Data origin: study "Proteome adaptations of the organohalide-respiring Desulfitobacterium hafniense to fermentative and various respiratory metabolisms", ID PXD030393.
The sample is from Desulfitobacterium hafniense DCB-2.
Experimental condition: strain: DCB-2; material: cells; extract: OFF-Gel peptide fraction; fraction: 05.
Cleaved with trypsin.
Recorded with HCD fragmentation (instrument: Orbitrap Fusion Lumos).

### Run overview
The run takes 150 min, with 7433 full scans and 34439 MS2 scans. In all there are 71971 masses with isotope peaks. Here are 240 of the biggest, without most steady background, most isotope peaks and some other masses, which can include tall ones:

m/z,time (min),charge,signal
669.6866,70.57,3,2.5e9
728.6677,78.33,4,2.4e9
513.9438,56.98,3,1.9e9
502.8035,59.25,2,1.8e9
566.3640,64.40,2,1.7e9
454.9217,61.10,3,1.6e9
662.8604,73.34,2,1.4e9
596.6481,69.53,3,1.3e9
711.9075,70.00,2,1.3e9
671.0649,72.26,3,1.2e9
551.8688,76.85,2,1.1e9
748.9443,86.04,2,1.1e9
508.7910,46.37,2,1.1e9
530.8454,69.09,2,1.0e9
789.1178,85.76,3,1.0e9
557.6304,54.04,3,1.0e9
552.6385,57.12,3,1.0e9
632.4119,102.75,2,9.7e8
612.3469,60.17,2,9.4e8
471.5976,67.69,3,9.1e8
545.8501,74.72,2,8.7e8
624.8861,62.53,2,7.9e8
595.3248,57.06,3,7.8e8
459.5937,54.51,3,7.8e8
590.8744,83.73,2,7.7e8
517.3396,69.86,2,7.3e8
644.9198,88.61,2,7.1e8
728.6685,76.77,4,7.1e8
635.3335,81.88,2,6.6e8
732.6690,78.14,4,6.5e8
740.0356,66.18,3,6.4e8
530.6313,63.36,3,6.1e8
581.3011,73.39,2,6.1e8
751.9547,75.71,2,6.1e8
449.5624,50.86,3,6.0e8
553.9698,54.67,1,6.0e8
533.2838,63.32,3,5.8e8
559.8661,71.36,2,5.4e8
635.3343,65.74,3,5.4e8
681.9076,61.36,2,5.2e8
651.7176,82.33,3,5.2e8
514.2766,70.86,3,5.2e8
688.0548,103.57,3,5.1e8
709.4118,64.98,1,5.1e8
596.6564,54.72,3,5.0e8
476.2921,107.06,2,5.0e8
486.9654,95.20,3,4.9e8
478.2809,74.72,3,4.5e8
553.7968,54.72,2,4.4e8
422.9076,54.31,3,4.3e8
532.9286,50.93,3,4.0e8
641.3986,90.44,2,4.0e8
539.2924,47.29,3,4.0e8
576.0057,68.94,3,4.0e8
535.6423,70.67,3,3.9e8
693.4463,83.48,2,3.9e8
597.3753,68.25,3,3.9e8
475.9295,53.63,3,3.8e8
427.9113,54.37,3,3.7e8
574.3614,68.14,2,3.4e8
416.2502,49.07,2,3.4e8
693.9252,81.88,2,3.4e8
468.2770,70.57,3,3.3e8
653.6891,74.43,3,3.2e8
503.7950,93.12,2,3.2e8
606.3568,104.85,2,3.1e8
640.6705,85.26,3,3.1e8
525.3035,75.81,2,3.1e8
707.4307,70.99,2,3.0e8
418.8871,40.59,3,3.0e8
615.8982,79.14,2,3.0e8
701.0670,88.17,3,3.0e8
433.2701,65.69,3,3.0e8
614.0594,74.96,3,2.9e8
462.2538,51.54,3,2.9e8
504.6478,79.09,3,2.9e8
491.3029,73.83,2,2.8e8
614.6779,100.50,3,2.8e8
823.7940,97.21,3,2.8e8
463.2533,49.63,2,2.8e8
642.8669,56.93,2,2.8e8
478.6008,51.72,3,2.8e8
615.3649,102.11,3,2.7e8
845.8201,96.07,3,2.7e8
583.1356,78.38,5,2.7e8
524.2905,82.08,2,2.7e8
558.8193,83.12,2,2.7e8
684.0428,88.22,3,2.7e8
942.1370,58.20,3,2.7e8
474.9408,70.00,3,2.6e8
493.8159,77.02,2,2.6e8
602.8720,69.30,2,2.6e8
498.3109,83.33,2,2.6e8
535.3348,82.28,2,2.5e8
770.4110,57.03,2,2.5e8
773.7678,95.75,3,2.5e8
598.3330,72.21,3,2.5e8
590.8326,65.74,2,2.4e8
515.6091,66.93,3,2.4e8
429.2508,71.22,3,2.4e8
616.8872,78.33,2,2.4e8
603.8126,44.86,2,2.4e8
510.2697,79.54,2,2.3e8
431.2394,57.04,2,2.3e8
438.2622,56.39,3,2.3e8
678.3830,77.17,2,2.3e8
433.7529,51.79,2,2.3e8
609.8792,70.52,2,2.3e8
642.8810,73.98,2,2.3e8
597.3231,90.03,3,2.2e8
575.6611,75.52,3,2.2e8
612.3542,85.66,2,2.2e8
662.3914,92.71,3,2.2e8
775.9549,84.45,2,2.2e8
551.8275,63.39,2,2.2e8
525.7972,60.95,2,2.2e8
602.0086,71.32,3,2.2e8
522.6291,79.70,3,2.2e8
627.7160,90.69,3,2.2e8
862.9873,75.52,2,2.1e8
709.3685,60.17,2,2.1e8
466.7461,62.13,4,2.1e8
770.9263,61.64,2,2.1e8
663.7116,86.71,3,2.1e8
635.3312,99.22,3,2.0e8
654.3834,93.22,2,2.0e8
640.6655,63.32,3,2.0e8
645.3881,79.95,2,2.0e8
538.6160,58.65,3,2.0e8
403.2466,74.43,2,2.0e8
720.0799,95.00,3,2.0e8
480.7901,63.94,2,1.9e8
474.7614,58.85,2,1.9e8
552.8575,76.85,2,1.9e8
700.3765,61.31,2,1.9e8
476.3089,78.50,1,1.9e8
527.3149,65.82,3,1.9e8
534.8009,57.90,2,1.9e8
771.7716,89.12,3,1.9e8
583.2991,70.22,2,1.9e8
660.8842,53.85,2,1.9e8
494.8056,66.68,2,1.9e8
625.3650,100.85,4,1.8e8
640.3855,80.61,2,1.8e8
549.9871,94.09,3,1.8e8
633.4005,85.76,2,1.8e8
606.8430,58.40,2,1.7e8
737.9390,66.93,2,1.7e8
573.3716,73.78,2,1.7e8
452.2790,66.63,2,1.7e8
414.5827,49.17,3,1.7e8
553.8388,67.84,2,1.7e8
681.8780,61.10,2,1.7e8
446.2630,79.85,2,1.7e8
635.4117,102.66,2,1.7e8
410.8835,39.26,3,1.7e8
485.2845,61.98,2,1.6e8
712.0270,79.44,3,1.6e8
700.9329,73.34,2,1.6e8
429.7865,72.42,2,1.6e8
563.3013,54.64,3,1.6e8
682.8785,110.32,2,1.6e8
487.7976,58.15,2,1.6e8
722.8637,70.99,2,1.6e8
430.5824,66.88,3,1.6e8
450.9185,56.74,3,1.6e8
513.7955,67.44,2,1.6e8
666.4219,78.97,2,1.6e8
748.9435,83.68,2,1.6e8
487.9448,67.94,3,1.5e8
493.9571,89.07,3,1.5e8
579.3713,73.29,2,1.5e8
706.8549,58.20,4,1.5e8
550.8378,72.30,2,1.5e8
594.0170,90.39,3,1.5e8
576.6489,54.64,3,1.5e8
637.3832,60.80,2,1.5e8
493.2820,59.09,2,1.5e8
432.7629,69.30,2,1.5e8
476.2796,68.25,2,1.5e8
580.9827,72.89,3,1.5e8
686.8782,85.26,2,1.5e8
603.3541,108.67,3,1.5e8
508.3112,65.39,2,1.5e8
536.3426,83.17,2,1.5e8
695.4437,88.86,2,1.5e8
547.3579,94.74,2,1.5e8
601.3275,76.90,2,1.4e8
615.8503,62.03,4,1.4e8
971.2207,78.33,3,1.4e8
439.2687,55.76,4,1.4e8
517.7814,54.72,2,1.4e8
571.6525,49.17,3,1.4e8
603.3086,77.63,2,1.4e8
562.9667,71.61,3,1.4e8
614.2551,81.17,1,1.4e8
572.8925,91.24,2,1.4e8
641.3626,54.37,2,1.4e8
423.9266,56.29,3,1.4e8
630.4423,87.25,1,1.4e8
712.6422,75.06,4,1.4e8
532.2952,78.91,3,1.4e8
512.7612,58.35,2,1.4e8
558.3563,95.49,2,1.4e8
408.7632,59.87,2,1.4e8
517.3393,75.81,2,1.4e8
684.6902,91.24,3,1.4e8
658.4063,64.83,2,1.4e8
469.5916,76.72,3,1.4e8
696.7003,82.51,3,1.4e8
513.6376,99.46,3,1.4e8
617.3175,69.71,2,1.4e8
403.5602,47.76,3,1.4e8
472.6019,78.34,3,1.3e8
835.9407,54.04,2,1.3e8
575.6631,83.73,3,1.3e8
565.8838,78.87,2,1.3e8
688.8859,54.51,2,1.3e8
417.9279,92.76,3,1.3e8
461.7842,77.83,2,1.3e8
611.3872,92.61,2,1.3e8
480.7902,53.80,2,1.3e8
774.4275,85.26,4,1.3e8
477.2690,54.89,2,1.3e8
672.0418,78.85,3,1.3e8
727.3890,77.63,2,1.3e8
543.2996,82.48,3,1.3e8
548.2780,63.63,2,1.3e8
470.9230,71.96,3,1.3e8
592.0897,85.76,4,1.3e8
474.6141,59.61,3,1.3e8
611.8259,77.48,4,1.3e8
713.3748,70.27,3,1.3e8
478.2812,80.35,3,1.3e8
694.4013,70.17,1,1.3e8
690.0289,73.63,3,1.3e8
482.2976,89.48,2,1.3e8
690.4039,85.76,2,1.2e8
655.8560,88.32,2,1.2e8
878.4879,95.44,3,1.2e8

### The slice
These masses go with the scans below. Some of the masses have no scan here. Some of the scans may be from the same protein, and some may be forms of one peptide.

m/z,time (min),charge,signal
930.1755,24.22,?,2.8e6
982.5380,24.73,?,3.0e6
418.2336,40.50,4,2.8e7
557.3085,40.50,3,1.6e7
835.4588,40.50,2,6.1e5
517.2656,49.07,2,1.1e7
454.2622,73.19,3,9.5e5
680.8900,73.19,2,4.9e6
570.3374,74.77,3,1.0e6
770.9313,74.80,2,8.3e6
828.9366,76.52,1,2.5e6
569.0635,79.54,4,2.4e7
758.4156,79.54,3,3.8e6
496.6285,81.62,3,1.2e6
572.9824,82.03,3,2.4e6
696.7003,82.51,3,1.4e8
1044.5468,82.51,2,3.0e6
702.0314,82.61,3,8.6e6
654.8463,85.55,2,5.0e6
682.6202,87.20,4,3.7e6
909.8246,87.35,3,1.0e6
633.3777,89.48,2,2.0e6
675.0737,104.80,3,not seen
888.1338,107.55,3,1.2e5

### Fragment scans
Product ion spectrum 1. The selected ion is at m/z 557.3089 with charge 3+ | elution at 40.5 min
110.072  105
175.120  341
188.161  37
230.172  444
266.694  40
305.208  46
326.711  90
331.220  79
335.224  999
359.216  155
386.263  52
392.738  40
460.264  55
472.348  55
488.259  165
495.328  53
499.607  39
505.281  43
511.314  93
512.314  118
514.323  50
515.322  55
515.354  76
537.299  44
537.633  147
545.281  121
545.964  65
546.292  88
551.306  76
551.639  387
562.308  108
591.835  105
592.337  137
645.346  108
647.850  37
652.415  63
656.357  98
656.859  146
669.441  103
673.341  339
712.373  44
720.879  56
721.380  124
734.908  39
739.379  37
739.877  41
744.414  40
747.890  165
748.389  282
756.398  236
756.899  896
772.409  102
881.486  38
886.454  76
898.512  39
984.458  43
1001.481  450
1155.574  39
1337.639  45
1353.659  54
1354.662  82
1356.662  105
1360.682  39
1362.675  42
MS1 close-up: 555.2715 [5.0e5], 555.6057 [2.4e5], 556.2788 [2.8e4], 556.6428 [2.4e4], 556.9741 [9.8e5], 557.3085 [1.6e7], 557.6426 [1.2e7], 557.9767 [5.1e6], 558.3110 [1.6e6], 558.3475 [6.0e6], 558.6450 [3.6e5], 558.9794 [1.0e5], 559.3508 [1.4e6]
Top candidate: [TMT6plex]-EEGQVNDHK[TMT6plex]R
Match probability: 0.99
Protein: DnaA N-terminal domain-containing protein (Dhaf_1987, B8FRB2)
Fragment matches: 335.224: y3++; 1001.481: b7; 230.172: whole tag; 551.639: precursor-NH3+++; 175.120: y1; 673.341: b4; 488.259: b2; 359.216: b1; 656.859: y9++ isotope; 592.337: y8++ isotope; 545.281: b3; 645.346: a4; 591.835: y8++; 110.072: imm H; 669.441: y3; 772.409: b5; 656.357: y9++; 326.711: y3-NH3++; 331.220: a1; 886.454: b6; 515.354: y2-NH3; 551.306: precursor-H2O+++; 652.415: y3-NH3; 460.264: a2; 495.328: int(HK[TMT6plex]); 984.458: b7-NH3; 392.738: y4++; 266.694: y2++; 744.414: a5; 898.512: y5; 881.486: y5-NH3; 647.850: y9-NH3++

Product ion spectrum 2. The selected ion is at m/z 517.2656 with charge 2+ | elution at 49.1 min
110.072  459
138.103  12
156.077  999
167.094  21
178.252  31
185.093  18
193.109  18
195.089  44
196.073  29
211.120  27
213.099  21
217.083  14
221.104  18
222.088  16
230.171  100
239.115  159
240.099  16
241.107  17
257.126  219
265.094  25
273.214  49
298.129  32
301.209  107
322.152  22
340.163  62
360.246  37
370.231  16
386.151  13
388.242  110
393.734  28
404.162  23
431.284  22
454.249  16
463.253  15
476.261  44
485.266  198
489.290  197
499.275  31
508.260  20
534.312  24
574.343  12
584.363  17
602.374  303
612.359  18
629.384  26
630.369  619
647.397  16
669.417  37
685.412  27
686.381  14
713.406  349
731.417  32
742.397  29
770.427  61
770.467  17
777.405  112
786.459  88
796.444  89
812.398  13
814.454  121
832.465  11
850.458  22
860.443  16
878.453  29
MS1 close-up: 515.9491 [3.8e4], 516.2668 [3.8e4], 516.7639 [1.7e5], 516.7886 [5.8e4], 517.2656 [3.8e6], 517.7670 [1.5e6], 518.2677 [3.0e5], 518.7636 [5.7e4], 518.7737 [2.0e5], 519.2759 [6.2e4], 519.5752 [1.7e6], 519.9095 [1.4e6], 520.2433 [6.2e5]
Top candidate: [TMT6plex]-ASEIM[Oxidation]TH
Match probability: 0.98
Protein: Putative signal transduction protein with CBS domains (Dhaf_1032, B8FZL8)
Fragment matches: 156.077: y1; 630.369: b4; 110.072: imm H; 713.406: b5-CH4SO; 602.374: a4; 257.126: y2; 485.266: precursor-CH4SO++; 489.290: a3; 239.115: y2-H2O; 814.454: b6-CH4SO; 777.405: b5; 388.242: b2; 301.209: b1; 230.171: whole tag; 340.163: y3-CH4SO; 273.214: a1; 360.246: a2; 499.275: b3-H2O; 878.453: b6; 404.162: y3; 850.458: a6; 508.260: precursor-H2O++; 612.359: b4-H2O; 370.231: b2-H2O; 860.443: b6-H2O; 217.083: int(SE); 386.151: y3-H2O

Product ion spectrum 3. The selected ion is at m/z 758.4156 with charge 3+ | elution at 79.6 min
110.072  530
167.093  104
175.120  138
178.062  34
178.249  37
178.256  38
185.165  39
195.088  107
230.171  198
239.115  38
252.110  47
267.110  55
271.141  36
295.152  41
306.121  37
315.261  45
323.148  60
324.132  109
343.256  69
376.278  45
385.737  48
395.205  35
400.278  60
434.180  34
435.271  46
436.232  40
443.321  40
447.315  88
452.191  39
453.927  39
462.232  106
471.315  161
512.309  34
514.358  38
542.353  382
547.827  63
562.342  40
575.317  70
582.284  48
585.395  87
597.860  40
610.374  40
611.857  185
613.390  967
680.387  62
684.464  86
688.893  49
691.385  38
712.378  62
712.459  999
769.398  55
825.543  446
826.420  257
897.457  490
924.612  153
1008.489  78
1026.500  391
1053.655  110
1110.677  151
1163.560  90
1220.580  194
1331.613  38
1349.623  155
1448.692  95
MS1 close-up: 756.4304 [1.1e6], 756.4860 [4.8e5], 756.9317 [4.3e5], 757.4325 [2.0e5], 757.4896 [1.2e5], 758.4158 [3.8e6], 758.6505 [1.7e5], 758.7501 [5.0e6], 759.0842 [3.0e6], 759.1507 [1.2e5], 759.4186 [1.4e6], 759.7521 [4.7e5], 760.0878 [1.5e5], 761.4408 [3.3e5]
Top candidate: [TMT6plex]-LGAAAVIVEGHEAGGHLGTER
Match probability: 0.99
Protein: Probable nitronate monooxygenase (Dhaf_3815, B8FRS1)
Fragment matches: 712.459: b6; 613.390: b5; 110.072: imm H; 897.457: y9; 825.543: b7; 1026.500: y10; 542.353: b4; 826.420: y8; 230.171: whole tag; 1220.580: y12; 471.315: b3; 1349.623: y13; 924.612: b8; 1110.677: b10; 175.120: y1; 1053.655: b9; 324.132: int(EGH); 195.088: int(GH); 462.232: y4; 167.093: int(GH-CO); 1448.692: y14; 1163.560: y11; 585.395: a5; 684.464: a6; 1008.489: y10-H2O; 575.317: y5; 343.256: b1; 712.378: y6; 323.148: int(AGGH); 400.278: b2; 769.398: y7; 267.110: int(HE); 688.893: b12++; 582.284: y11++; 252.110: int(GGH); 315.261: a1; 443.321: a3; 239.115: int(HE-CO); 514.358: a4; 1331.613: y13-H2O; 306.121: int(EGH-H2O); 271.141: int(GAAA)

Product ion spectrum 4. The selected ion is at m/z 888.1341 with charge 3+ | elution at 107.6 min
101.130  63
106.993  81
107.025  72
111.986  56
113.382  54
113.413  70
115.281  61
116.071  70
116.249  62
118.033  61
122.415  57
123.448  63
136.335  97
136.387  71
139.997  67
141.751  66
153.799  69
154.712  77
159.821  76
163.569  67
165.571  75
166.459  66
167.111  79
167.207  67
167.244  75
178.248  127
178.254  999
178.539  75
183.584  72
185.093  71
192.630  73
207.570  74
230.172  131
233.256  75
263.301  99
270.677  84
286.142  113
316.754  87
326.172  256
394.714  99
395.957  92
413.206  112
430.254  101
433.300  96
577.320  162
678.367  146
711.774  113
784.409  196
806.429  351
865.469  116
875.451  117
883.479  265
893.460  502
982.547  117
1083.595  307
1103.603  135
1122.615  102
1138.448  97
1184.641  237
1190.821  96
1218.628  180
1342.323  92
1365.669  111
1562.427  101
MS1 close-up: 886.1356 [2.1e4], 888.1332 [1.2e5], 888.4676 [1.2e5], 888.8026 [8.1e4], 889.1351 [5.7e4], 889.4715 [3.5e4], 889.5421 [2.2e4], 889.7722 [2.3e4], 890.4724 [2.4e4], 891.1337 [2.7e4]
Top candidate: [TMT6plex]-AEFTQSPIDM[Oxidation]LTTVVIGNSHTR
Match probability: 0.99
Protein: Precorrin-3B C17-methyltransferase (Dhaf_1300, B8G238)
Fragment matches: 893.460: b6; 806.429: b5; 1083.595: y10; 883.479: y8; 326.172: int(PID); 1184.641: y11; 784.409: y7; 1218.628: b9; 577.320: b3; 678.367: b4; 1103.603: b8; 230.172: whole tag; 875.451: b6-H2O; 982.547: y9; 865.469: y8-H2O; 413.206: int(SPID); 1365.669: b10; 430.254: b2

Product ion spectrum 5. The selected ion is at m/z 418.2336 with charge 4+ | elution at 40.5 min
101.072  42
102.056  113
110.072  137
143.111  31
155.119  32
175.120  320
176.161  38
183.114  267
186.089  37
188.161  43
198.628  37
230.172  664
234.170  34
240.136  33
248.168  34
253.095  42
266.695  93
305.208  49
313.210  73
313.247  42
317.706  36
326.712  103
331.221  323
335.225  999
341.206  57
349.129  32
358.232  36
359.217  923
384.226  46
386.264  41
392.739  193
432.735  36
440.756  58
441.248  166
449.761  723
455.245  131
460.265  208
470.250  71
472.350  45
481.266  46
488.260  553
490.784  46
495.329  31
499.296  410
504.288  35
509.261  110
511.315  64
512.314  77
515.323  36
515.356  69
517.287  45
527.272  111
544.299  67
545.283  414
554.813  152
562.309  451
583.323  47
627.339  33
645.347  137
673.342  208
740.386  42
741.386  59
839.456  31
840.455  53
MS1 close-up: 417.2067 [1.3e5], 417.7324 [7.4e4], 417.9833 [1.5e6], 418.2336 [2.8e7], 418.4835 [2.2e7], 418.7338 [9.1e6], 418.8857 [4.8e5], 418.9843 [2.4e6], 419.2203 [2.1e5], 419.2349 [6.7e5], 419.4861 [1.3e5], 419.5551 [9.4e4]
The same neutral mass as scan 1, at another charge and at about the same time. The peaks in common include that scan's b1, b2, b3, b4, y1, y2++, y3++ and y4++.
Top candidate: [TMT6plex]-EEGQVNDHK[TMT6plex]R
Match probability: 0.99
Protein: DnaA N-terminal domain-containing protein (Dhaf_1987, B8FRB2)
Fragment matches: 335.225: y3++; 359.217: b1; 449.761: y5++; 230.172: whole tag; 488.260: b2; 545.283: b3; 499.296: y6++; 331.221: a1; 175.120: y1; 673.342: b4; 460.265: a2; 392.739: y4++; 441.248: y5-NH3++; 554.813: y7-NH3++; 645.347: a4; 110.072: imm H; 102.056: imm E; 527.272: b3-H2O; 326.712: y3-NH3++; 266.695: y2++; 470.250: b2-H2O; 515.356: y2-NH3; 440.756: y5-H2O++; 583.323: y8-NH3++; 490.784: y6-NH3++; 384.226: y4-NH3++; 517.287: a3; 253.095: int(DH); 101.072: imm Q; 186.089: int(GQ); 495.329: int(HK[TMT6plex])

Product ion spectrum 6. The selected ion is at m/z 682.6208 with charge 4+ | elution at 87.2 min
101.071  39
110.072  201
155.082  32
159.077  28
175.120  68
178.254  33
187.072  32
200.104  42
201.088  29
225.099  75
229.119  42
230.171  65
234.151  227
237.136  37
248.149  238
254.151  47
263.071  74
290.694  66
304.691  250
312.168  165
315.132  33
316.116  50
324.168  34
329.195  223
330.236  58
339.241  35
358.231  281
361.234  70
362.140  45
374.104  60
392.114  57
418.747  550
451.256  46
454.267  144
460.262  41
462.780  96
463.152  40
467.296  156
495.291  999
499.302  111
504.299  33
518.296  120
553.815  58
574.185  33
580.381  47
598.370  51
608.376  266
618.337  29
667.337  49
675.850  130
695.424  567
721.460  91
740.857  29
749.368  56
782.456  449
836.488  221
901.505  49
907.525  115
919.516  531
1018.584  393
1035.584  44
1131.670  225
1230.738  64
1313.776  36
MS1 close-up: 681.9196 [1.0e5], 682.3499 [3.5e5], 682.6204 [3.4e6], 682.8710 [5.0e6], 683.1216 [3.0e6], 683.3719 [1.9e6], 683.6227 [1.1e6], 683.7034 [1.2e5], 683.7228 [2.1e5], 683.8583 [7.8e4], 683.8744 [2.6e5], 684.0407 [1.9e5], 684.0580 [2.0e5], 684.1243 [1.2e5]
Top candidate: [TMT6plex]-QHLLDAQAEDM[Oxidation]VIVHSPVGLPGR
Match probability: 0.99
Protein: Probable nitronate monooxygenase (Dhaf_3815, B8FRS1)
Fragment matches: 495.291: b2; 695.424: y7; 418.747: b5++; 919.516: y9; 782.456: y8; 1018.584: y10; 358.231: b1; 608.376: b3; 304.691: b3++; 248.149: b2++; 1131.670: y11; 329.195: y3; 836.488: b5; 110.072: imm H; 312.168: y3-NH3; 467.296: a2; 454.267: b6++; 675.850: b10++; 518.296: b7++; 907.525: b6; 499.302: y5; 721.460: b4; 225.099: int(HS); 263.071: int(DM[Oxidation]); 361.234: b4++; 175.120: y1; 230.171: whole tag; 1230.738: y12; 374.104: int(EDM[Oxidation]-H2O); 330.236: a1; 553.815: b8++; 392.114: int(EDM[Oxidation]); 749.368: b11++; 598.370: y6; 316.116: int(AED); 667.337: b10-NH3++; 901.505: y9-H2O; 254.151: int(PVG); 580.381: a3; 451.256: y9-H2O++; 362.140: int(DM[Oxidation]V); 1035.584: b7; 200.104: int(AQ); 229.119: int(LD); 460.262: y9++; 463.152: int(AEDM[Oxidation]); 101.071: imm Q; 237.136: int(VH); 1313.776: y13-CH4SO; 324.168: int(VHS); 315.132: int(DAQ); 187.072: int(DA); 155.082: int(PG); 201.088: int(AE); 618.337: b9++; 740.857: b11-NH3++; 159.077: int(DA-CO)

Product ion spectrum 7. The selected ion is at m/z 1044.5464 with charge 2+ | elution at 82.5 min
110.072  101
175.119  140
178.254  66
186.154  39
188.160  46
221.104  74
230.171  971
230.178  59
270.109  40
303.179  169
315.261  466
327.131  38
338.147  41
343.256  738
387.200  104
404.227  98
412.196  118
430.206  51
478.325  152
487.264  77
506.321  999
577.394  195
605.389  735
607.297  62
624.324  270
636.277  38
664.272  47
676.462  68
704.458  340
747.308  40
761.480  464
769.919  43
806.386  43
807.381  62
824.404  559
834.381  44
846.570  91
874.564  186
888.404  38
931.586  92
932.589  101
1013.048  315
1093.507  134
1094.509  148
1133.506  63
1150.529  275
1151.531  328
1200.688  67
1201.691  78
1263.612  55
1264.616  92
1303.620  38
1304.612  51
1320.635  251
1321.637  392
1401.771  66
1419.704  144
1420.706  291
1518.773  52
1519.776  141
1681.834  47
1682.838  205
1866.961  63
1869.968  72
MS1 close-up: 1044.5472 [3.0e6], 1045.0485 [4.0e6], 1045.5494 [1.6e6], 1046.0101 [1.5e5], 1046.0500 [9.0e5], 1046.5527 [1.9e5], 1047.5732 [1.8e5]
Top candidate: [TMT6plex]-IYVVGIGPGDAEHM[Oxidation]TQR
Match probability: 0.99
Protein: Precorrin-3B C17-methyltransferase (Dhaf_1300, B8G238)
Fragment matches: 506.321: b2; 230.171: whole tag; 343.256: b1; 605.389: b3; 824.404: y7-CH4SO; 315.261: a1; 761.480: b5; 1321.637: y13-CH4SO isotope; 704.458: b4; 1151.531: y11-CH4SO isotope; 1150.529: y11-CH4SO; 624.324: y5-CH4SO; 1320.635: y13-CH4SO; 577.394: a3; 874.564: b6; 303.179: y2; 478.325: a2; 1094.509: y10-CH4SO isotope; 1419.704: y14-CH4SO; 175.119: y1; 1093.507: y10-CH4SO; 387.200: y3-NH3; 110.072: imm H; 932.589: b7 isotope; 404.227: y3; 931.586: b7; 846.570: a6; 1201.691: b10 isotope; 487.264: y4-CH4SO; 676.462: a4; 1200.688: b10; 1263.612: y12-CH4SO; 1518.773: y15-CH4SO; 1681.834: y16-CH4SO; 338.147: int(AEH); 270.109: int(PGD); 327.131: int(GPGD); 888.404: y7

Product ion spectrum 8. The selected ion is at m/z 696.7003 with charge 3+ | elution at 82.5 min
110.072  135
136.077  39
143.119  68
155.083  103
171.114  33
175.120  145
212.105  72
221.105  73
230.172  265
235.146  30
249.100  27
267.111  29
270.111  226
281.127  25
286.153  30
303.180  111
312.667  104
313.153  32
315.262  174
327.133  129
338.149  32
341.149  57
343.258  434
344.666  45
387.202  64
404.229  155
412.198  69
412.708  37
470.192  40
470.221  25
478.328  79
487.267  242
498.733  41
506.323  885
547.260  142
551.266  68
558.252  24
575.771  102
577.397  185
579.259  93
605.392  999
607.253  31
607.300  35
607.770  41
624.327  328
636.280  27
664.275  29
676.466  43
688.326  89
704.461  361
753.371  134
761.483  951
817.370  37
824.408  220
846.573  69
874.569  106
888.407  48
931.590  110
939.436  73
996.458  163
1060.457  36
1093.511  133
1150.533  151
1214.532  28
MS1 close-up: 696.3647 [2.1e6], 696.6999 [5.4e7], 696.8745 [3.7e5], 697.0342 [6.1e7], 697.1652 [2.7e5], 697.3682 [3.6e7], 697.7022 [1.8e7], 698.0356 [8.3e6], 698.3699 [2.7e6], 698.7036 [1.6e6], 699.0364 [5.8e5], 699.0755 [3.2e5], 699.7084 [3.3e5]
Same neutral mass as scan 7, in a different charge state and at about the same time. The peaks in common include that scan's b4, b5, b6, b7, y1, y2, y3 and y7.
Top candidate: [TMT6plex]-IYVVGIGPGDAEHM[Oxidation]TQR
Match probability: 0.99
Protein: Precorrin-3B C17-methyltransferase (Dhaf_1300, B8G238)
Fragment matches: 605.392: b3; 761.483: b5; 506.323: b2; 343.258: b1; 704.461: b4; 624.327: y5-CH4SO; 230.172: whole tag; 487.267: y4-CH4SO; 270.111: int(PGD); 824.408: y7-CH4SO; 577.397: a3; 315.262: a1; 996.458: y9-CH4SO; 404.229: y3; 1150.533: y11-CH4SO; 175.120: y1; 547.260: y10-CH4SO++; 110.072: imm H; 753.371: y6-CH4SO; 1093.511: y10-CH4SO; 327.133: int(GPGD); 303.180: y2; 931.590: b7; 874.569: b6; 312.667: y5-CH4SO++; 155.083: int(GP); 575.771: y11-CH4SO++; 579.259: y10++; 688.326: y5; 478.328: a2; 939.436: y8-CH4SO; 212.105: int(GPG); 846.573: a6; 551.266: y4; 143.119: int(GI-CO); 387.202: y3-NH3; 341.149: int(PGDA); 888.407: y7; 344.666: y5++; 676.466: a4; 607.770: y11++; 470.192: int(PGDAE); 136.077: imm Y; 817.370: y6; 1060.457: y9; 171.114: int(GI); 338.149: int(AEH); 607.253: int(PGDAEH); 286.153: y2-NH3; 267.111: int(EH); 1214.532: y11; 249.100: int(EH-H2O)

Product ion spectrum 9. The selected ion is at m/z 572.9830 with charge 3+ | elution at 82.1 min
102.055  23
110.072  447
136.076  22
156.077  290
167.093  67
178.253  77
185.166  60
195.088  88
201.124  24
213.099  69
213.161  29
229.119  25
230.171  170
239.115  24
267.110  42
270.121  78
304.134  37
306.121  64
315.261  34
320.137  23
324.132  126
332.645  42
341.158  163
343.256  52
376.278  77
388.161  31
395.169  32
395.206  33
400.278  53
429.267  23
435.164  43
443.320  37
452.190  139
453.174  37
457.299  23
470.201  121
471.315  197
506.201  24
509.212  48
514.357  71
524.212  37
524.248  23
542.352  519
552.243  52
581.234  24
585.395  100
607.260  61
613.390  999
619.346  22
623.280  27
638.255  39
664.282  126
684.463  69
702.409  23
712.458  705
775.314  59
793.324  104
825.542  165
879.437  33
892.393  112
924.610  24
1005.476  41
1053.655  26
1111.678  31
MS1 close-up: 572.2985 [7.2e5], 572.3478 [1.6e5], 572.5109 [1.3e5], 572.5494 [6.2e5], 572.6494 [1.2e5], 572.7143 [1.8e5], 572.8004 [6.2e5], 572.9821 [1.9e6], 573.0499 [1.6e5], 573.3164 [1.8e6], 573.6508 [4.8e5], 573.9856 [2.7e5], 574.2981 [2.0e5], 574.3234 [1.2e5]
Against scan 3, the neutral mass is about 556.30 Da lighter. The peaks in common include that scan's b2, b3, b4, b5, b6, b7, b8 and b9. Shifted by that mass: that scan's y6 to 156.077 (y1 here), y7 to 213.099 (y2 here), y8 to 270.121 (y3 here), y9 to 341.158 (y4 here), y10 to 470.201 (y5 here).
Top candidate: [TMT6plex]-LGAAAVIVEGHEAGGH
Match probability: 0.99
Protein: Probable nitronate monooxygenase (Dhaf_3815, B8FRS1)
Fragment matches: 613.390: b5; 712.458: b6; 542.352: b4; 110.072: imm H; 156.077: y1; 471.315: b3; 230.171: whole tag; 825.542: b7; 341.158: y4; 452.190: y5-H2O; 664.282: y7; 324.132: int(EGH); 470.201: y5; 892.393: y9; 793.324: y8; 585.395: a5; 195.088: y2-H2O; 270.121: y3; 514.357: a4; 684.463: a6; 213.099: y2; 306.121: int(EGH-H2O); 607.260: y6; 185.166: int(VI-CO); 775.314: y8-H2O; 400.278: b2; 343.256: b1; 332.645: y7++; 267.110: int(HE); 1005.476: y10; 304.134: y6++; 453.174: int(EGHE); 443.320: a3; 315.261: a1; 395.169: int(GHEA); 388.161: y8-H2O++; 213.161: int(VI); 1053.655: b9; 229.119: int(VE); 239.115: int(HE-CO); 924.610: b8; 201.124: int(VE-CO); 102.055: imm E

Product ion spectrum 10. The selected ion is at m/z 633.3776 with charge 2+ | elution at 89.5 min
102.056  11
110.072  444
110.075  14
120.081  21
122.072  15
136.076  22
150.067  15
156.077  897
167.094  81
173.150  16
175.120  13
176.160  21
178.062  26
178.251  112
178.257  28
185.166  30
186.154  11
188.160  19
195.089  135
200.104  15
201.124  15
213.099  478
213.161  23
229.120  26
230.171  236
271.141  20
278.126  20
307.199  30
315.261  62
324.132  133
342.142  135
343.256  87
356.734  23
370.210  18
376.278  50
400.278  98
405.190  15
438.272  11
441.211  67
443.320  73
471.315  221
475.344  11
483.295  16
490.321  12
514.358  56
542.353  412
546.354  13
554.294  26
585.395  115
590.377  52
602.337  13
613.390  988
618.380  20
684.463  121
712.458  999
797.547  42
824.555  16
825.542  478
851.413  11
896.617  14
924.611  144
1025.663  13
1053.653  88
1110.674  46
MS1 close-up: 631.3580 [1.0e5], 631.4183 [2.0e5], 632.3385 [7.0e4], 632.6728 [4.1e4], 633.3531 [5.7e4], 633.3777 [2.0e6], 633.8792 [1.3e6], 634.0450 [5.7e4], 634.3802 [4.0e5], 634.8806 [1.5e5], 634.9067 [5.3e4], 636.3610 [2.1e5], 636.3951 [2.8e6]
Compared with scan 9, the neutral mass is about 451.19 Da lighter. Shared peaks include scan 9's b4, b5, b6, b7, b8, b9, y1 and y2. Shifted by that mass: scan 9's y8 to 342.142 (y3 here), y9 to 441.211 (y4 here), y10 to 554.294 (y5 here).
Top candidate: [TMT6plex]-LGAAAVIVEGH
Match probability: 0.99
Protein: Probable nitronate monooxygenase (Dhaf_3815, B8FRS1)
Fragment matches: 712.458: b6; 613.390: b5; 156.077: y1; 213.099: y2; 825.542: b7; 110.072: imm H; 542.353: b4; 230.171: whole tag; 471.315: b3; 924.611: b8; 195.089: y2-H2O; 342.142: y3; 324.132: y3-H2O; 684.463: a6; 585.395: a5; 400.278: b2; 1053.653: b9; 343.256: b1; 443.320: a3; 441.211: y4; 315.261: a1; 514.358: a4; 1110.674: b10; 797.547: a7; 185.166: int(VI-CO); 554.294: y5; 229.120: int(VE); 213.161: int(VI); 271.141: int(GAAA); 201.124: int(VE-CO); 200.104: int(GAA); 896.617: a8; 1025.663: a9; 102.056: imm E

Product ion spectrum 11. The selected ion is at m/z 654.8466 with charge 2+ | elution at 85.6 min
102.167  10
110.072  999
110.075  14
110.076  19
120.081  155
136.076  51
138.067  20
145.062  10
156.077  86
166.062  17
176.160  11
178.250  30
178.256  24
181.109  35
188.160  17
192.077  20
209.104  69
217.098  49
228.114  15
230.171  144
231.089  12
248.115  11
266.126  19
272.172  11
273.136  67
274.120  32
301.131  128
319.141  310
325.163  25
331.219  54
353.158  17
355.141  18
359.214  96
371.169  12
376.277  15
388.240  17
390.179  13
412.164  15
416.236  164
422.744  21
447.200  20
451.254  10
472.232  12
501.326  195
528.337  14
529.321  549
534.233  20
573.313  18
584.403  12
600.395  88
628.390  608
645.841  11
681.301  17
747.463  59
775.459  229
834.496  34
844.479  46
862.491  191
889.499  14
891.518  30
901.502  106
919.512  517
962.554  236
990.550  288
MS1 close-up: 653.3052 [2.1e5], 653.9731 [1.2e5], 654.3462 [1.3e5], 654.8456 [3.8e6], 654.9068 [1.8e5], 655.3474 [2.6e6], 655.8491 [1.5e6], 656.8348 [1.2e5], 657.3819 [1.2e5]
Top candidate: [TMT6plex]-EGLVFSGAHY
Match probability: 0.99
Protein: Probable nitronate monooxygenase (Dhaf_3815, B8FRS1)
Fragment matches: 110.072: imm H; 628.390: b4; 529.321: b3; 919.512: b7; 319.141: y2; 990.550: b8; 962.554: a8; 775.459: b5; 501.326: a3; 862.491: b6; 416.236: b2; 120.081: imm F; 230.171: whole tag; 301.131: y2-H2O; 901.502: b7-H2O; 359.214: b1; 600.395: a4; 209.104: int(AH); 747.463: a5; 331.219: a1; 136.076: imm Y; 844.479: b6-H2O; 181.109: int(AH-CO); 834.496: a6; 891.518: a7; 534.233: y5; 447.200: y4; 266.126: int(GAH); 681.301: y6; 388.240: a2; 353.158: int(SGAH); 390.179: y3; 645.841: precursor-H2O++; 145.062: int(SG)

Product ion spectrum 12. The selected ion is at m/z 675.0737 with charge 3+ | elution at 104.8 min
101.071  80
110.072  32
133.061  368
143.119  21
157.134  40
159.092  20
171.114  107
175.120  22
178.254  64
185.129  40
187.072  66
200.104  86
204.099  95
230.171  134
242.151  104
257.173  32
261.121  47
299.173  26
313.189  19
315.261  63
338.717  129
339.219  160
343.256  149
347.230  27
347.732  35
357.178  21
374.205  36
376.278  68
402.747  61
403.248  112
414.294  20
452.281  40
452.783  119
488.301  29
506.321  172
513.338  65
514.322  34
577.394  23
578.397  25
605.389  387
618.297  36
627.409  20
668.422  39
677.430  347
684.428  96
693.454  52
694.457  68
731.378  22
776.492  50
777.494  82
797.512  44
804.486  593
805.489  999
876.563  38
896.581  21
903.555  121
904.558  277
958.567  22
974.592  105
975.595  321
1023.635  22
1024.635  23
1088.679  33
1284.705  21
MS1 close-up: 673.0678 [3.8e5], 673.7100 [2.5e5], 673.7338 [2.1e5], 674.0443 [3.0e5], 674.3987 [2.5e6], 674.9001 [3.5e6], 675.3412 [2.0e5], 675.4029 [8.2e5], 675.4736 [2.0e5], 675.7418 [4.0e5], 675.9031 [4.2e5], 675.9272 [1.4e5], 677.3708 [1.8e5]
Top candidate: [TMT6plex]-GNLIGIVSEGDLLHK[TMT6plex]
Match probability: 0.80
Protein: Putative signal transduction protein with CBS domains (Dhaf_1032, B8FZL8), if the peptide is right
Fragment matches: 230.171: whole tag; 684.428: b5; 376.278: y1; 513.338: y2; 797.512: b6; 514.322: b3; 110.072: imm H; 257.173: y2++; 896.581: b7; 1284.705: b11; 627.409: b4

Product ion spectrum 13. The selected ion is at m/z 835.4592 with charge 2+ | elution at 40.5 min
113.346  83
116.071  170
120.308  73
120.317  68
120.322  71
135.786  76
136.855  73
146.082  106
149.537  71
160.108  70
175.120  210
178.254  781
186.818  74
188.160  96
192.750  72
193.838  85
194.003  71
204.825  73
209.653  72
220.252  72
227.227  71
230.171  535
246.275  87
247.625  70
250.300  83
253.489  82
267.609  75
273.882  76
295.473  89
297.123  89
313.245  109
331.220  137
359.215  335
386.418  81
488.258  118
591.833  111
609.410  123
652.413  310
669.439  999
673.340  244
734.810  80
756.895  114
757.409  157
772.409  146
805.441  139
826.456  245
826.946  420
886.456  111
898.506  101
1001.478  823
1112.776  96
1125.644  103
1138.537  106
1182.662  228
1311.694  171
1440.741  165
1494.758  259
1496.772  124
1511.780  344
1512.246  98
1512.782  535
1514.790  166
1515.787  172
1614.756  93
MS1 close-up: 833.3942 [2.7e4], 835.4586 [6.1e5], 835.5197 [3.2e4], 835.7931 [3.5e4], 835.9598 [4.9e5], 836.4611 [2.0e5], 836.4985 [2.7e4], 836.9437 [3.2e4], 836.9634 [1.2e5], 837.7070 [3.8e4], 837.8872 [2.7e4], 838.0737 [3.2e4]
Same neutral mass as scan 1, at another charge and at about the same time. Recurring here: that scan's b4, b5, b6, b7, y1, y3, y5 and y8++.
Top candidate: [TMT6plex]-EEGQVNDHK[TMT6plex]R
Match probability: 0.99
Protein: DnaA N-terminal domain-containing protein (Dhaf_1987, B8FRB2)
Fragment matches: 669.439: y3; 1001.478: b7; 230.171: whole tag; 826.946: precursor-NH3++; 359.215: b1; 652.413: y3-NH3; 826.456: precursor-H2O++; 673.340: b4; 1182.662: y8; 175.120: y1; 1311.694: y9; 772.409: b5; 331.220: a1; 488.258: b2; 591.833: y8++; 886.456: b6; 1138.537: b8; 1125.644: y7; 898.506: y5

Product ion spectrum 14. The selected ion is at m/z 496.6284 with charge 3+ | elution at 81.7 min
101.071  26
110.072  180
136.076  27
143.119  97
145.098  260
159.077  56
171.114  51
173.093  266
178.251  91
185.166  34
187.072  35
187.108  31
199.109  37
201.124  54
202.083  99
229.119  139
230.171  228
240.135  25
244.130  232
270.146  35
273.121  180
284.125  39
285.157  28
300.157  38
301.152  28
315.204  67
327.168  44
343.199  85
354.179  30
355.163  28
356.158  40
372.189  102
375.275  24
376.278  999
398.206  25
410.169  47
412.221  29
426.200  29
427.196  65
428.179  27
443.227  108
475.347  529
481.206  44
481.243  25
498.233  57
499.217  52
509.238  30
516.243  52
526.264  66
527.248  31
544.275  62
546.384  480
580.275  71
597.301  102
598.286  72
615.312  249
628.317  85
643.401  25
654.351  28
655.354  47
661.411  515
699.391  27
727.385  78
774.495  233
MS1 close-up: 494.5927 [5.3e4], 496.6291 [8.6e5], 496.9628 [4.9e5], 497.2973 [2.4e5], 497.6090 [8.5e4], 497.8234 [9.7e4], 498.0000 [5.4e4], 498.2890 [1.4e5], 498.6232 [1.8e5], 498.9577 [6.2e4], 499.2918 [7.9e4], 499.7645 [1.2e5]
Top candidate: no peptide assigned

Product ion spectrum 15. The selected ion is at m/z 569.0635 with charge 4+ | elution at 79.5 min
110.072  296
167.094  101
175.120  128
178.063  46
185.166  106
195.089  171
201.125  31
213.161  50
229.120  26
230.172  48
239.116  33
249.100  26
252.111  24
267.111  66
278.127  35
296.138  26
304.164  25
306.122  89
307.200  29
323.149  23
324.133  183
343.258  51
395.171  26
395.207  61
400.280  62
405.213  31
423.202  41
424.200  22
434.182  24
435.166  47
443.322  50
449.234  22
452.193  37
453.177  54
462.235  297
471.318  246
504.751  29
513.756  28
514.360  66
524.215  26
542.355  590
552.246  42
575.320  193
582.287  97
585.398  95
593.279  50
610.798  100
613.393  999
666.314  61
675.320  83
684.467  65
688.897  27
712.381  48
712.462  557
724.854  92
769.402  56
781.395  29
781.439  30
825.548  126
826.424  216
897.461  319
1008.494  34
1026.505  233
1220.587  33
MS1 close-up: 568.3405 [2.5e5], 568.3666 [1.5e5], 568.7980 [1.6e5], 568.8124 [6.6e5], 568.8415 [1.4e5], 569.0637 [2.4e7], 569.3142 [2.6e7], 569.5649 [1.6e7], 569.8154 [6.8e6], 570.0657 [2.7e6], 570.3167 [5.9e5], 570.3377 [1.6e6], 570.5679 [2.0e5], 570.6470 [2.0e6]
The same neutral mass as scan 3, at another charge and at about the same time. Recurring here: scan 3's y5, y6, y7, y8, y9, y10, y11++ and y12.
Top candidate: [TMT6plex]-LGAAAVIVEGHEAGGHLGTER
Match probability: 0.99
Protein: Probable nitronate monooxygenase (Dhaf_3815, B8FRS1)
Fragment matches: 613.393: b5; 542.355: b4; 712.462: b6; 897.461: y9; 462.235: y4; 110.072: imm H; 471.318: b3; 1026.505: y10; 826.424: y8; 575.320: y5; 324.133: int(EGH); 195.089: int(GH); 175.120: y1; 825.548: b7; 185.166: int(VI-CO); 167.094: int(GH-CO); 610.798: y12++; 582.287: y11++; 585.398: a5; 724.854: y14++; 306.122: int(EGH-H2O); 675.320: y13++; 514.360: a4; 267.111: int(HE); 684.467: a6; 400.280: b2; 666.314: y13-H2O++; 769.402: y7; 453.177: int(EGHE); 343.258: b1; 213.161: int(VI); 443.322: a3; 712.381: y6; 230.172: whole tag; 423.202: int(VEGH); 1008.494: y10-H2O; 1220.587: y12; 239.116: int(HE-CO); 201.125: int(VE-CO); 405.213: y3; 781.439: b15++; 504.751: y10-H2O++; 781.395: y15++; 513.756: y10++; 688.897: b12++; 249.100: int(HE-H2O); 229.120: int(VE); 395.171: int(GHEA); 304.164: y2; 252.111: int(GGH); 323.149: int(AGGH); 449.234: y9++

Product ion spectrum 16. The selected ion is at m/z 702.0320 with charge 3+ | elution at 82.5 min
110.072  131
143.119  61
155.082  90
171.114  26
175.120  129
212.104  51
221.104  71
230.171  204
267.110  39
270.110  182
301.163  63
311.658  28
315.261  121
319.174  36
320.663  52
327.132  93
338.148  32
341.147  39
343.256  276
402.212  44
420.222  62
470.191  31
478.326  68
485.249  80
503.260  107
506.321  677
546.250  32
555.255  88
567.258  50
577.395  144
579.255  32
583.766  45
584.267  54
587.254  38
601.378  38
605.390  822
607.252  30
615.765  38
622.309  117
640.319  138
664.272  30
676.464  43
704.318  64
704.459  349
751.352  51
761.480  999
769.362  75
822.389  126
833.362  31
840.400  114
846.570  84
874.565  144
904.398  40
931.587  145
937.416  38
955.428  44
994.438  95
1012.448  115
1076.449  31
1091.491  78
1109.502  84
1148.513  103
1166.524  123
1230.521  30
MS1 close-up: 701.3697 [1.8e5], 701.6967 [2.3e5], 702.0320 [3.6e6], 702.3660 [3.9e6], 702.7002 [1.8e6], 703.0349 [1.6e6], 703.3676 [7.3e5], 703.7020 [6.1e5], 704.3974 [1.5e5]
Relative to scan 8, this peptide measures about 16.00 Da heavier. Recurring here: scan 8's b1, b2, b3, b4, b5, b6, b7 and y1. Shifted by that mass: that scan's y4 to 567.258, y5 to 704.318, y6 to 833.362, y7 to 904.398, y9 to 1076.449.
Top candidate: [TMT6plex]-IYVVGIGPGDAEHM[Dioxidation]TQR
Match probability: 0.90
Protein: Precorrin-3B C17-methyltransferase (Dhaf_1300, B8G238)
Fragment matches: 761.480: b5; 605.390: b3; 506.321: b2; 704.459: b4; 343.256: b1; 230.171: whole tag; 270.110: int(PGD); 931.587: b7; 577.395: a3; 874.565: b6; 110.072: imm H; 175.120: y1; 315.261: a1; 327.132: int(GPGD); 155.082: int(GP); 846.570: a6; 478.326: a2; 704.318: y5; 143.119: int(GI-CO); 212.104: int(GPG); 567.258: y4; 676.464: a4; 904.398: y7; 341.147: int(PGDA); 267.110: int(EH); 587.254: y10++; 615.765: y11++; 338.148: int(AEH); 833.362: y6; 1076.449: y9; 470.191: int(PGDAE); 1230.521: y11; 607.252: y11-NH3++; 171.114: int(GI)

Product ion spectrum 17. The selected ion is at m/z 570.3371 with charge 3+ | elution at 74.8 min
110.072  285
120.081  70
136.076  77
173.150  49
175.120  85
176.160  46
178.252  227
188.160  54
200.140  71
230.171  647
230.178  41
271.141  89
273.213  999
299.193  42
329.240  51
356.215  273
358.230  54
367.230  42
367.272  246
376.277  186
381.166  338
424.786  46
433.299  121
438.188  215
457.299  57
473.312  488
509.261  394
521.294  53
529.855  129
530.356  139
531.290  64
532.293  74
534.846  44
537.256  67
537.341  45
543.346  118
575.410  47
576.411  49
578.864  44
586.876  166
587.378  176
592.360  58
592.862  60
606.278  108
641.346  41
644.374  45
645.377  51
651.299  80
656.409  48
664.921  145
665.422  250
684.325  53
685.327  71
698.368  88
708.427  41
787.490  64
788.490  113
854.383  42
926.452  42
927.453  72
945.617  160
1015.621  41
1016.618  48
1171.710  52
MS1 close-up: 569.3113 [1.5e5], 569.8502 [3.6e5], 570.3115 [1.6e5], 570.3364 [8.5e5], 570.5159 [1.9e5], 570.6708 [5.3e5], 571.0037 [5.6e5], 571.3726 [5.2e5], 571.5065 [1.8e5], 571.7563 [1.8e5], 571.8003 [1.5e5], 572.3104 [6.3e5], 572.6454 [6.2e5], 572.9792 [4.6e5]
Top candidate: [TMT6plex]-C[Trioxidation]GVNLPDK[TMT6plex]K[TMT6plex]
Match probability: 0.90
Protein: Large ribosomal subunit protein uL24 (rplX, Q250M1)
Fragment matches: 230.171: whole tag; 473.312: y4++; 509.261: a3; 381.166: b1; 367.272: y2++; 438.188: b2; 376.277: y1; 587.378: y6++ isotope; 586.876: y6++; 945.617: y4; 664.921: y8++; 530.356: y5++ isotope; 529.855: y5++; 271.141: int(GVN); 651.299: b4; 537.256: b3; 656.409: y8-NH3++; 424.786: y3++

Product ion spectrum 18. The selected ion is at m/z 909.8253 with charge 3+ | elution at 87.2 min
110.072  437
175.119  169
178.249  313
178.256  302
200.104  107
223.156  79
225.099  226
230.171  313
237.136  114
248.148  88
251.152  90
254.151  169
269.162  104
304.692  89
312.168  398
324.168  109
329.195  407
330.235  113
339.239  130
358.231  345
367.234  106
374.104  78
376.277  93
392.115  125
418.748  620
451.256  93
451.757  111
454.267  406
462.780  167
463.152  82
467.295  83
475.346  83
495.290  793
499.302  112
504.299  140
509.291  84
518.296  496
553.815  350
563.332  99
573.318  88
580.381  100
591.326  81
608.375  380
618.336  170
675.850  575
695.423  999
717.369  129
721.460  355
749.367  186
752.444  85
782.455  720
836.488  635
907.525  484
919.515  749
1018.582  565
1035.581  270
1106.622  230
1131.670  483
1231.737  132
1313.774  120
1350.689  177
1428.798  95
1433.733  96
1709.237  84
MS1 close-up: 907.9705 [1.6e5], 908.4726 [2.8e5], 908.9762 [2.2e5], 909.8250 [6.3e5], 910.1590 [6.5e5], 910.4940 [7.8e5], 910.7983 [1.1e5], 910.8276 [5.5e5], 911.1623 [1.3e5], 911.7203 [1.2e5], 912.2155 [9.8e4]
Same neutral mass as scan 6, at another charge and at about the same time. Shared peaks include that scan's y1, y3, y5, y7, y8, y9, y10 and y11.
Top candidate: [TMT6plex]-QHLLDAQAEDM[Oxidation]VIVHSPVGLPGR
Match probability: 0.99
Protein: Probable nitronate monooxygenase (Dhaf_3815, B8FRS1)
Fragment matches: 695.423: y7; 495.290: b2; 919.515: y9; 782.455: y8; 836.488: b5; 418.748: b5++; 675.850: b10++; 1018.582: y10; 518.296: b7++; 907.525: b6; 1131.670: y11; 110.072: imm H; 329.195: y3; 454.267: b6++; 312.168: y3-NH3; 608.375: b3; 721.460: b4; 553.815: b8++; 358.231: b1; 230.171: whole tag; 1035.581: b7; 1106.622: b8; 225.099: int(HS); 749.367: b11++; 1350.689: b10; 618.336: b9++; 175.119: y1; 254.151: int(PVG); 392.115: int(EDM[Oxidation]); 1313.774: y13-CH4SO; 237.136: int(VH); 330.235: a1; 499.302: y5; 324.168: int(VHS); 200.104: int(AQ); 367.234: int(PVGL); 580.381: a3; 1433.733: b11-CH4SO; 1428.798: y14-CH4SO; 451.256: y9-H2O++; 251.152: int(HL); 304.692: b3++; 248.148: b2++; 509.291: b7-H2O++; 467.295: a2; 463.152: int(AEDM[Oxidation]); 223.156: int(HL-CO); 374.104: int(EDM[Oxidation]-H2O)

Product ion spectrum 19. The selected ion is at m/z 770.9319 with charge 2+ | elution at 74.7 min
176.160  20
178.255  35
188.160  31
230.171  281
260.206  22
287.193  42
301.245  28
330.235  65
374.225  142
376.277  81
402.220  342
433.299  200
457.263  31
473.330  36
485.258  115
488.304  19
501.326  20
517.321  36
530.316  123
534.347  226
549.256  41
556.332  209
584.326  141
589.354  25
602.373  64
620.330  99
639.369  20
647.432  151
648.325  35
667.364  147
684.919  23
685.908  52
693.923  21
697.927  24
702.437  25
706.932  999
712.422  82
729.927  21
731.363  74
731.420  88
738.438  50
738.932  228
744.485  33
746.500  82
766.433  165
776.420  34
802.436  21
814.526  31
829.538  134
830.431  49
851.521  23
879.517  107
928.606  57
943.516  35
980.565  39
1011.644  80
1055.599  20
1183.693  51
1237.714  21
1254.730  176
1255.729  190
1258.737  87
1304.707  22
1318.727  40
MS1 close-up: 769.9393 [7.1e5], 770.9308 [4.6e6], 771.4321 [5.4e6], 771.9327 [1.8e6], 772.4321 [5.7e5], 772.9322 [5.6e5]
Top candidate: [TMT6plex]-GDM[Oxidation]VM[Oxidation]VITGK[TMT6plex]
Match probability: 0.99
Protein: Large ribosomal subunit protein uL24 (rplX, Q250M1)
Fragment matches: 402.220: b2; 230.171: whole tag; 738.932: precursor-CH4SO++; 534.347: y3; 433.299: y2; 647.432: y4; 374.225: a2; 584.326: b4-CH4SO; 829.538: y6-CH4SO; 485.258: b3-CH4SO; 620.330: a4; 746.500: y5; 376.277: y1; 731.363: b5-CH4SO; 928.606: y7-CH4SO; 830.431: b6-CH4SO; 287.193: b1; 549.256: b3; 517.321: y3-NH3; 648.325: b4; 943.516: b7-CH4SO

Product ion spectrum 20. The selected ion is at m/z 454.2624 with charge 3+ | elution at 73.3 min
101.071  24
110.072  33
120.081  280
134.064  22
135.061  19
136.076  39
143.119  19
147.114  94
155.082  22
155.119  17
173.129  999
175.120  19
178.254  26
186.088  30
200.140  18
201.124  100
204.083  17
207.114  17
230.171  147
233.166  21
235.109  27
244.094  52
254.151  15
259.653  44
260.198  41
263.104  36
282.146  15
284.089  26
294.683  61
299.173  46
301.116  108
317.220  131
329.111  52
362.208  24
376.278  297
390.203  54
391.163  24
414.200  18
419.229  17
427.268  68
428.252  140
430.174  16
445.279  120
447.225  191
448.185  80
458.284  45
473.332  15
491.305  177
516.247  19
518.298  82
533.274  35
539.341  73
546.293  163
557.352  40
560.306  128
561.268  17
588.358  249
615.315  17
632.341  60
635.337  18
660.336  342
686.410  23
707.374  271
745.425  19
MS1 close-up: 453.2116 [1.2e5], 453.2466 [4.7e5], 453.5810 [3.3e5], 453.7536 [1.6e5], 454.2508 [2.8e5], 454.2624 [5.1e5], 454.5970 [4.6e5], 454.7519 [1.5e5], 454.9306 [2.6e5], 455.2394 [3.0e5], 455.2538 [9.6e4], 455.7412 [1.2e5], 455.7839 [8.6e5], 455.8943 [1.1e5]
Top candidate: [TMT6plex]-C[Carbamidomethyl]GVNLPDK[TMT6plex]
Match probability: 0.99
Protein: Large ribosomal subunit protein uL24 (rplX, Q250M1)
Fragment matches: 660.336: b4; 376.278: y1; 588.358: y3; 447.225: b2; 491.305: y2; 546.293: b3; 230.171: whole tag; 518.298: a3; 294.683: y3++; 632.341: a4; 390.203: b1; 362.208: a1; 419.229: a2

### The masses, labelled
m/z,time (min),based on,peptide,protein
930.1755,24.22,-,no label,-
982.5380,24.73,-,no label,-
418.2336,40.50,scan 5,[TMT6plex]-EEGQVNDHK[TMT6plex]R,DnaA N-terminal domain-containing protein (B8FRB2)
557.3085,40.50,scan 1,[TMT6plex]-EEGQVNDHK[TMT6plex]R,DnaA N-terminal domain-containing protein (B8FRB2)
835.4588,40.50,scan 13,[TMT6plex]-EEGQVNDHK[TMT6plex]R,DnaA N-terminal domain-containing protein (B8FRB2)
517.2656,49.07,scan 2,[TMT6plex]-ASEIM[Oxidation]TH,Putative signal transduction protein with CBS domains (B8FZL8)
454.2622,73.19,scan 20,[TMT6plex]-C[Carbamidomethyl]GVNLPDK[TMT6plex],rplX
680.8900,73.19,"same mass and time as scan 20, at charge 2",[TMT6plex]-C[Carbamidomethyl]GVNLPDK[TMT6plex],rplX
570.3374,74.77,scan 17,[TMT6plex]-C[Trioxidation]GVNLPDK[TMT6plex]K[TMT6plex],rplX
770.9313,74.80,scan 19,[TMT6plex]-GDM[Oxidation]VM[Oxidation]VITGK[TMT6plex],rplX
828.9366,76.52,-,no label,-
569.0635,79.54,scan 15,[TMT6plex]-LGAAAVIVEGHEAGGHLGTER,Probable nitronate monooxygenase (B8FRS1)
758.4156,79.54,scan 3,[TMT6plex]-LGAAAVIVEGHEAGGHLGTER,Probable nitronate monooxygenase (B8FRS1)
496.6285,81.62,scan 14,no label,-
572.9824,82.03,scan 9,[TMT6plex]-LGAAAVIVEGHEAGGH,Probable nitronate monooxygenase (B8FRS1)
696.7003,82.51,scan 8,[TMT6plex]-IYVVGIGPGDAEHM[Oxidation]TQR,Precorrin-3B C17-methyltransferase (B8G238)
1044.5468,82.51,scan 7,[TMT6plex]-IYVVGIGPGDAEHM[Oxidation]TQR,Precorrin-3B C17-methyltransferase (B8G238)
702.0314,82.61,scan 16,[TMT6plex]-IYVVGIGPGDAEHM[Dioxidation]TQR,Precorrin-3B C17-methyltransferase (B8G238)
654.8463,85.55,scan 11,[TMT6plex]-EGLVFSGAHY,Probable nitronate monooxygenase (B8FRS1)
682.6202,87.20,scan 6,[TMT6plex]-QHLLDAQAEDM[Oxidation]VIVHSPVGLPGR,Probable nitronate monooxygenase (B8FRS1)
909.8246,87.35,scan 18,[TMT6plex]-QHLLDAQAEDM[Oxidation]VIVHSPVGLPGR,Probable nitronate monooxygenase (B8FRS1)
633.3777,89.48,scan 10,[TMT6plex]-LGAAAVIVEGH,Probable nitronate monooxygenase (B8FRS1)
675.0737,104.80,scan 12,[TMT6plex]-GNLIGIVSEGDLLHK[TMT6plex] (uncertain),"Putative signal transduction protein with CBS domains (B8FZL8), if the peptide is right"
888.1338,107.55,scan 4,[TMT6plex]-AEFTQSPIDM[Oxidation]LTTVVIGNSHTR,Precorrin-3B C17-methyltransferase (B8G238)

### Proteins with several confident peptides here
- Scans 3, 6, 9, 10, 11, 15 and 18: 5 peptides of Probable nitronate monooxygenase (Dhaf_3815, B8FRS1). These scans cover residues 132-152, 212-234 and 282-291 of its 314 residues.
- Scans 4, 7, 8 and 16: 2 peptides of Precorrin-3B C17-methyltransferase (Dhaf_1300, B8G238). These scans cover residues 13-29 and 218-239 of its 253 residues.
- Scans 17, 19 and 20: 3 peptides of Large ribosomal subunit protein uL24 (rplX, Q250M1). These scans cover residues 13-22 and 104-112 of its 112 residues.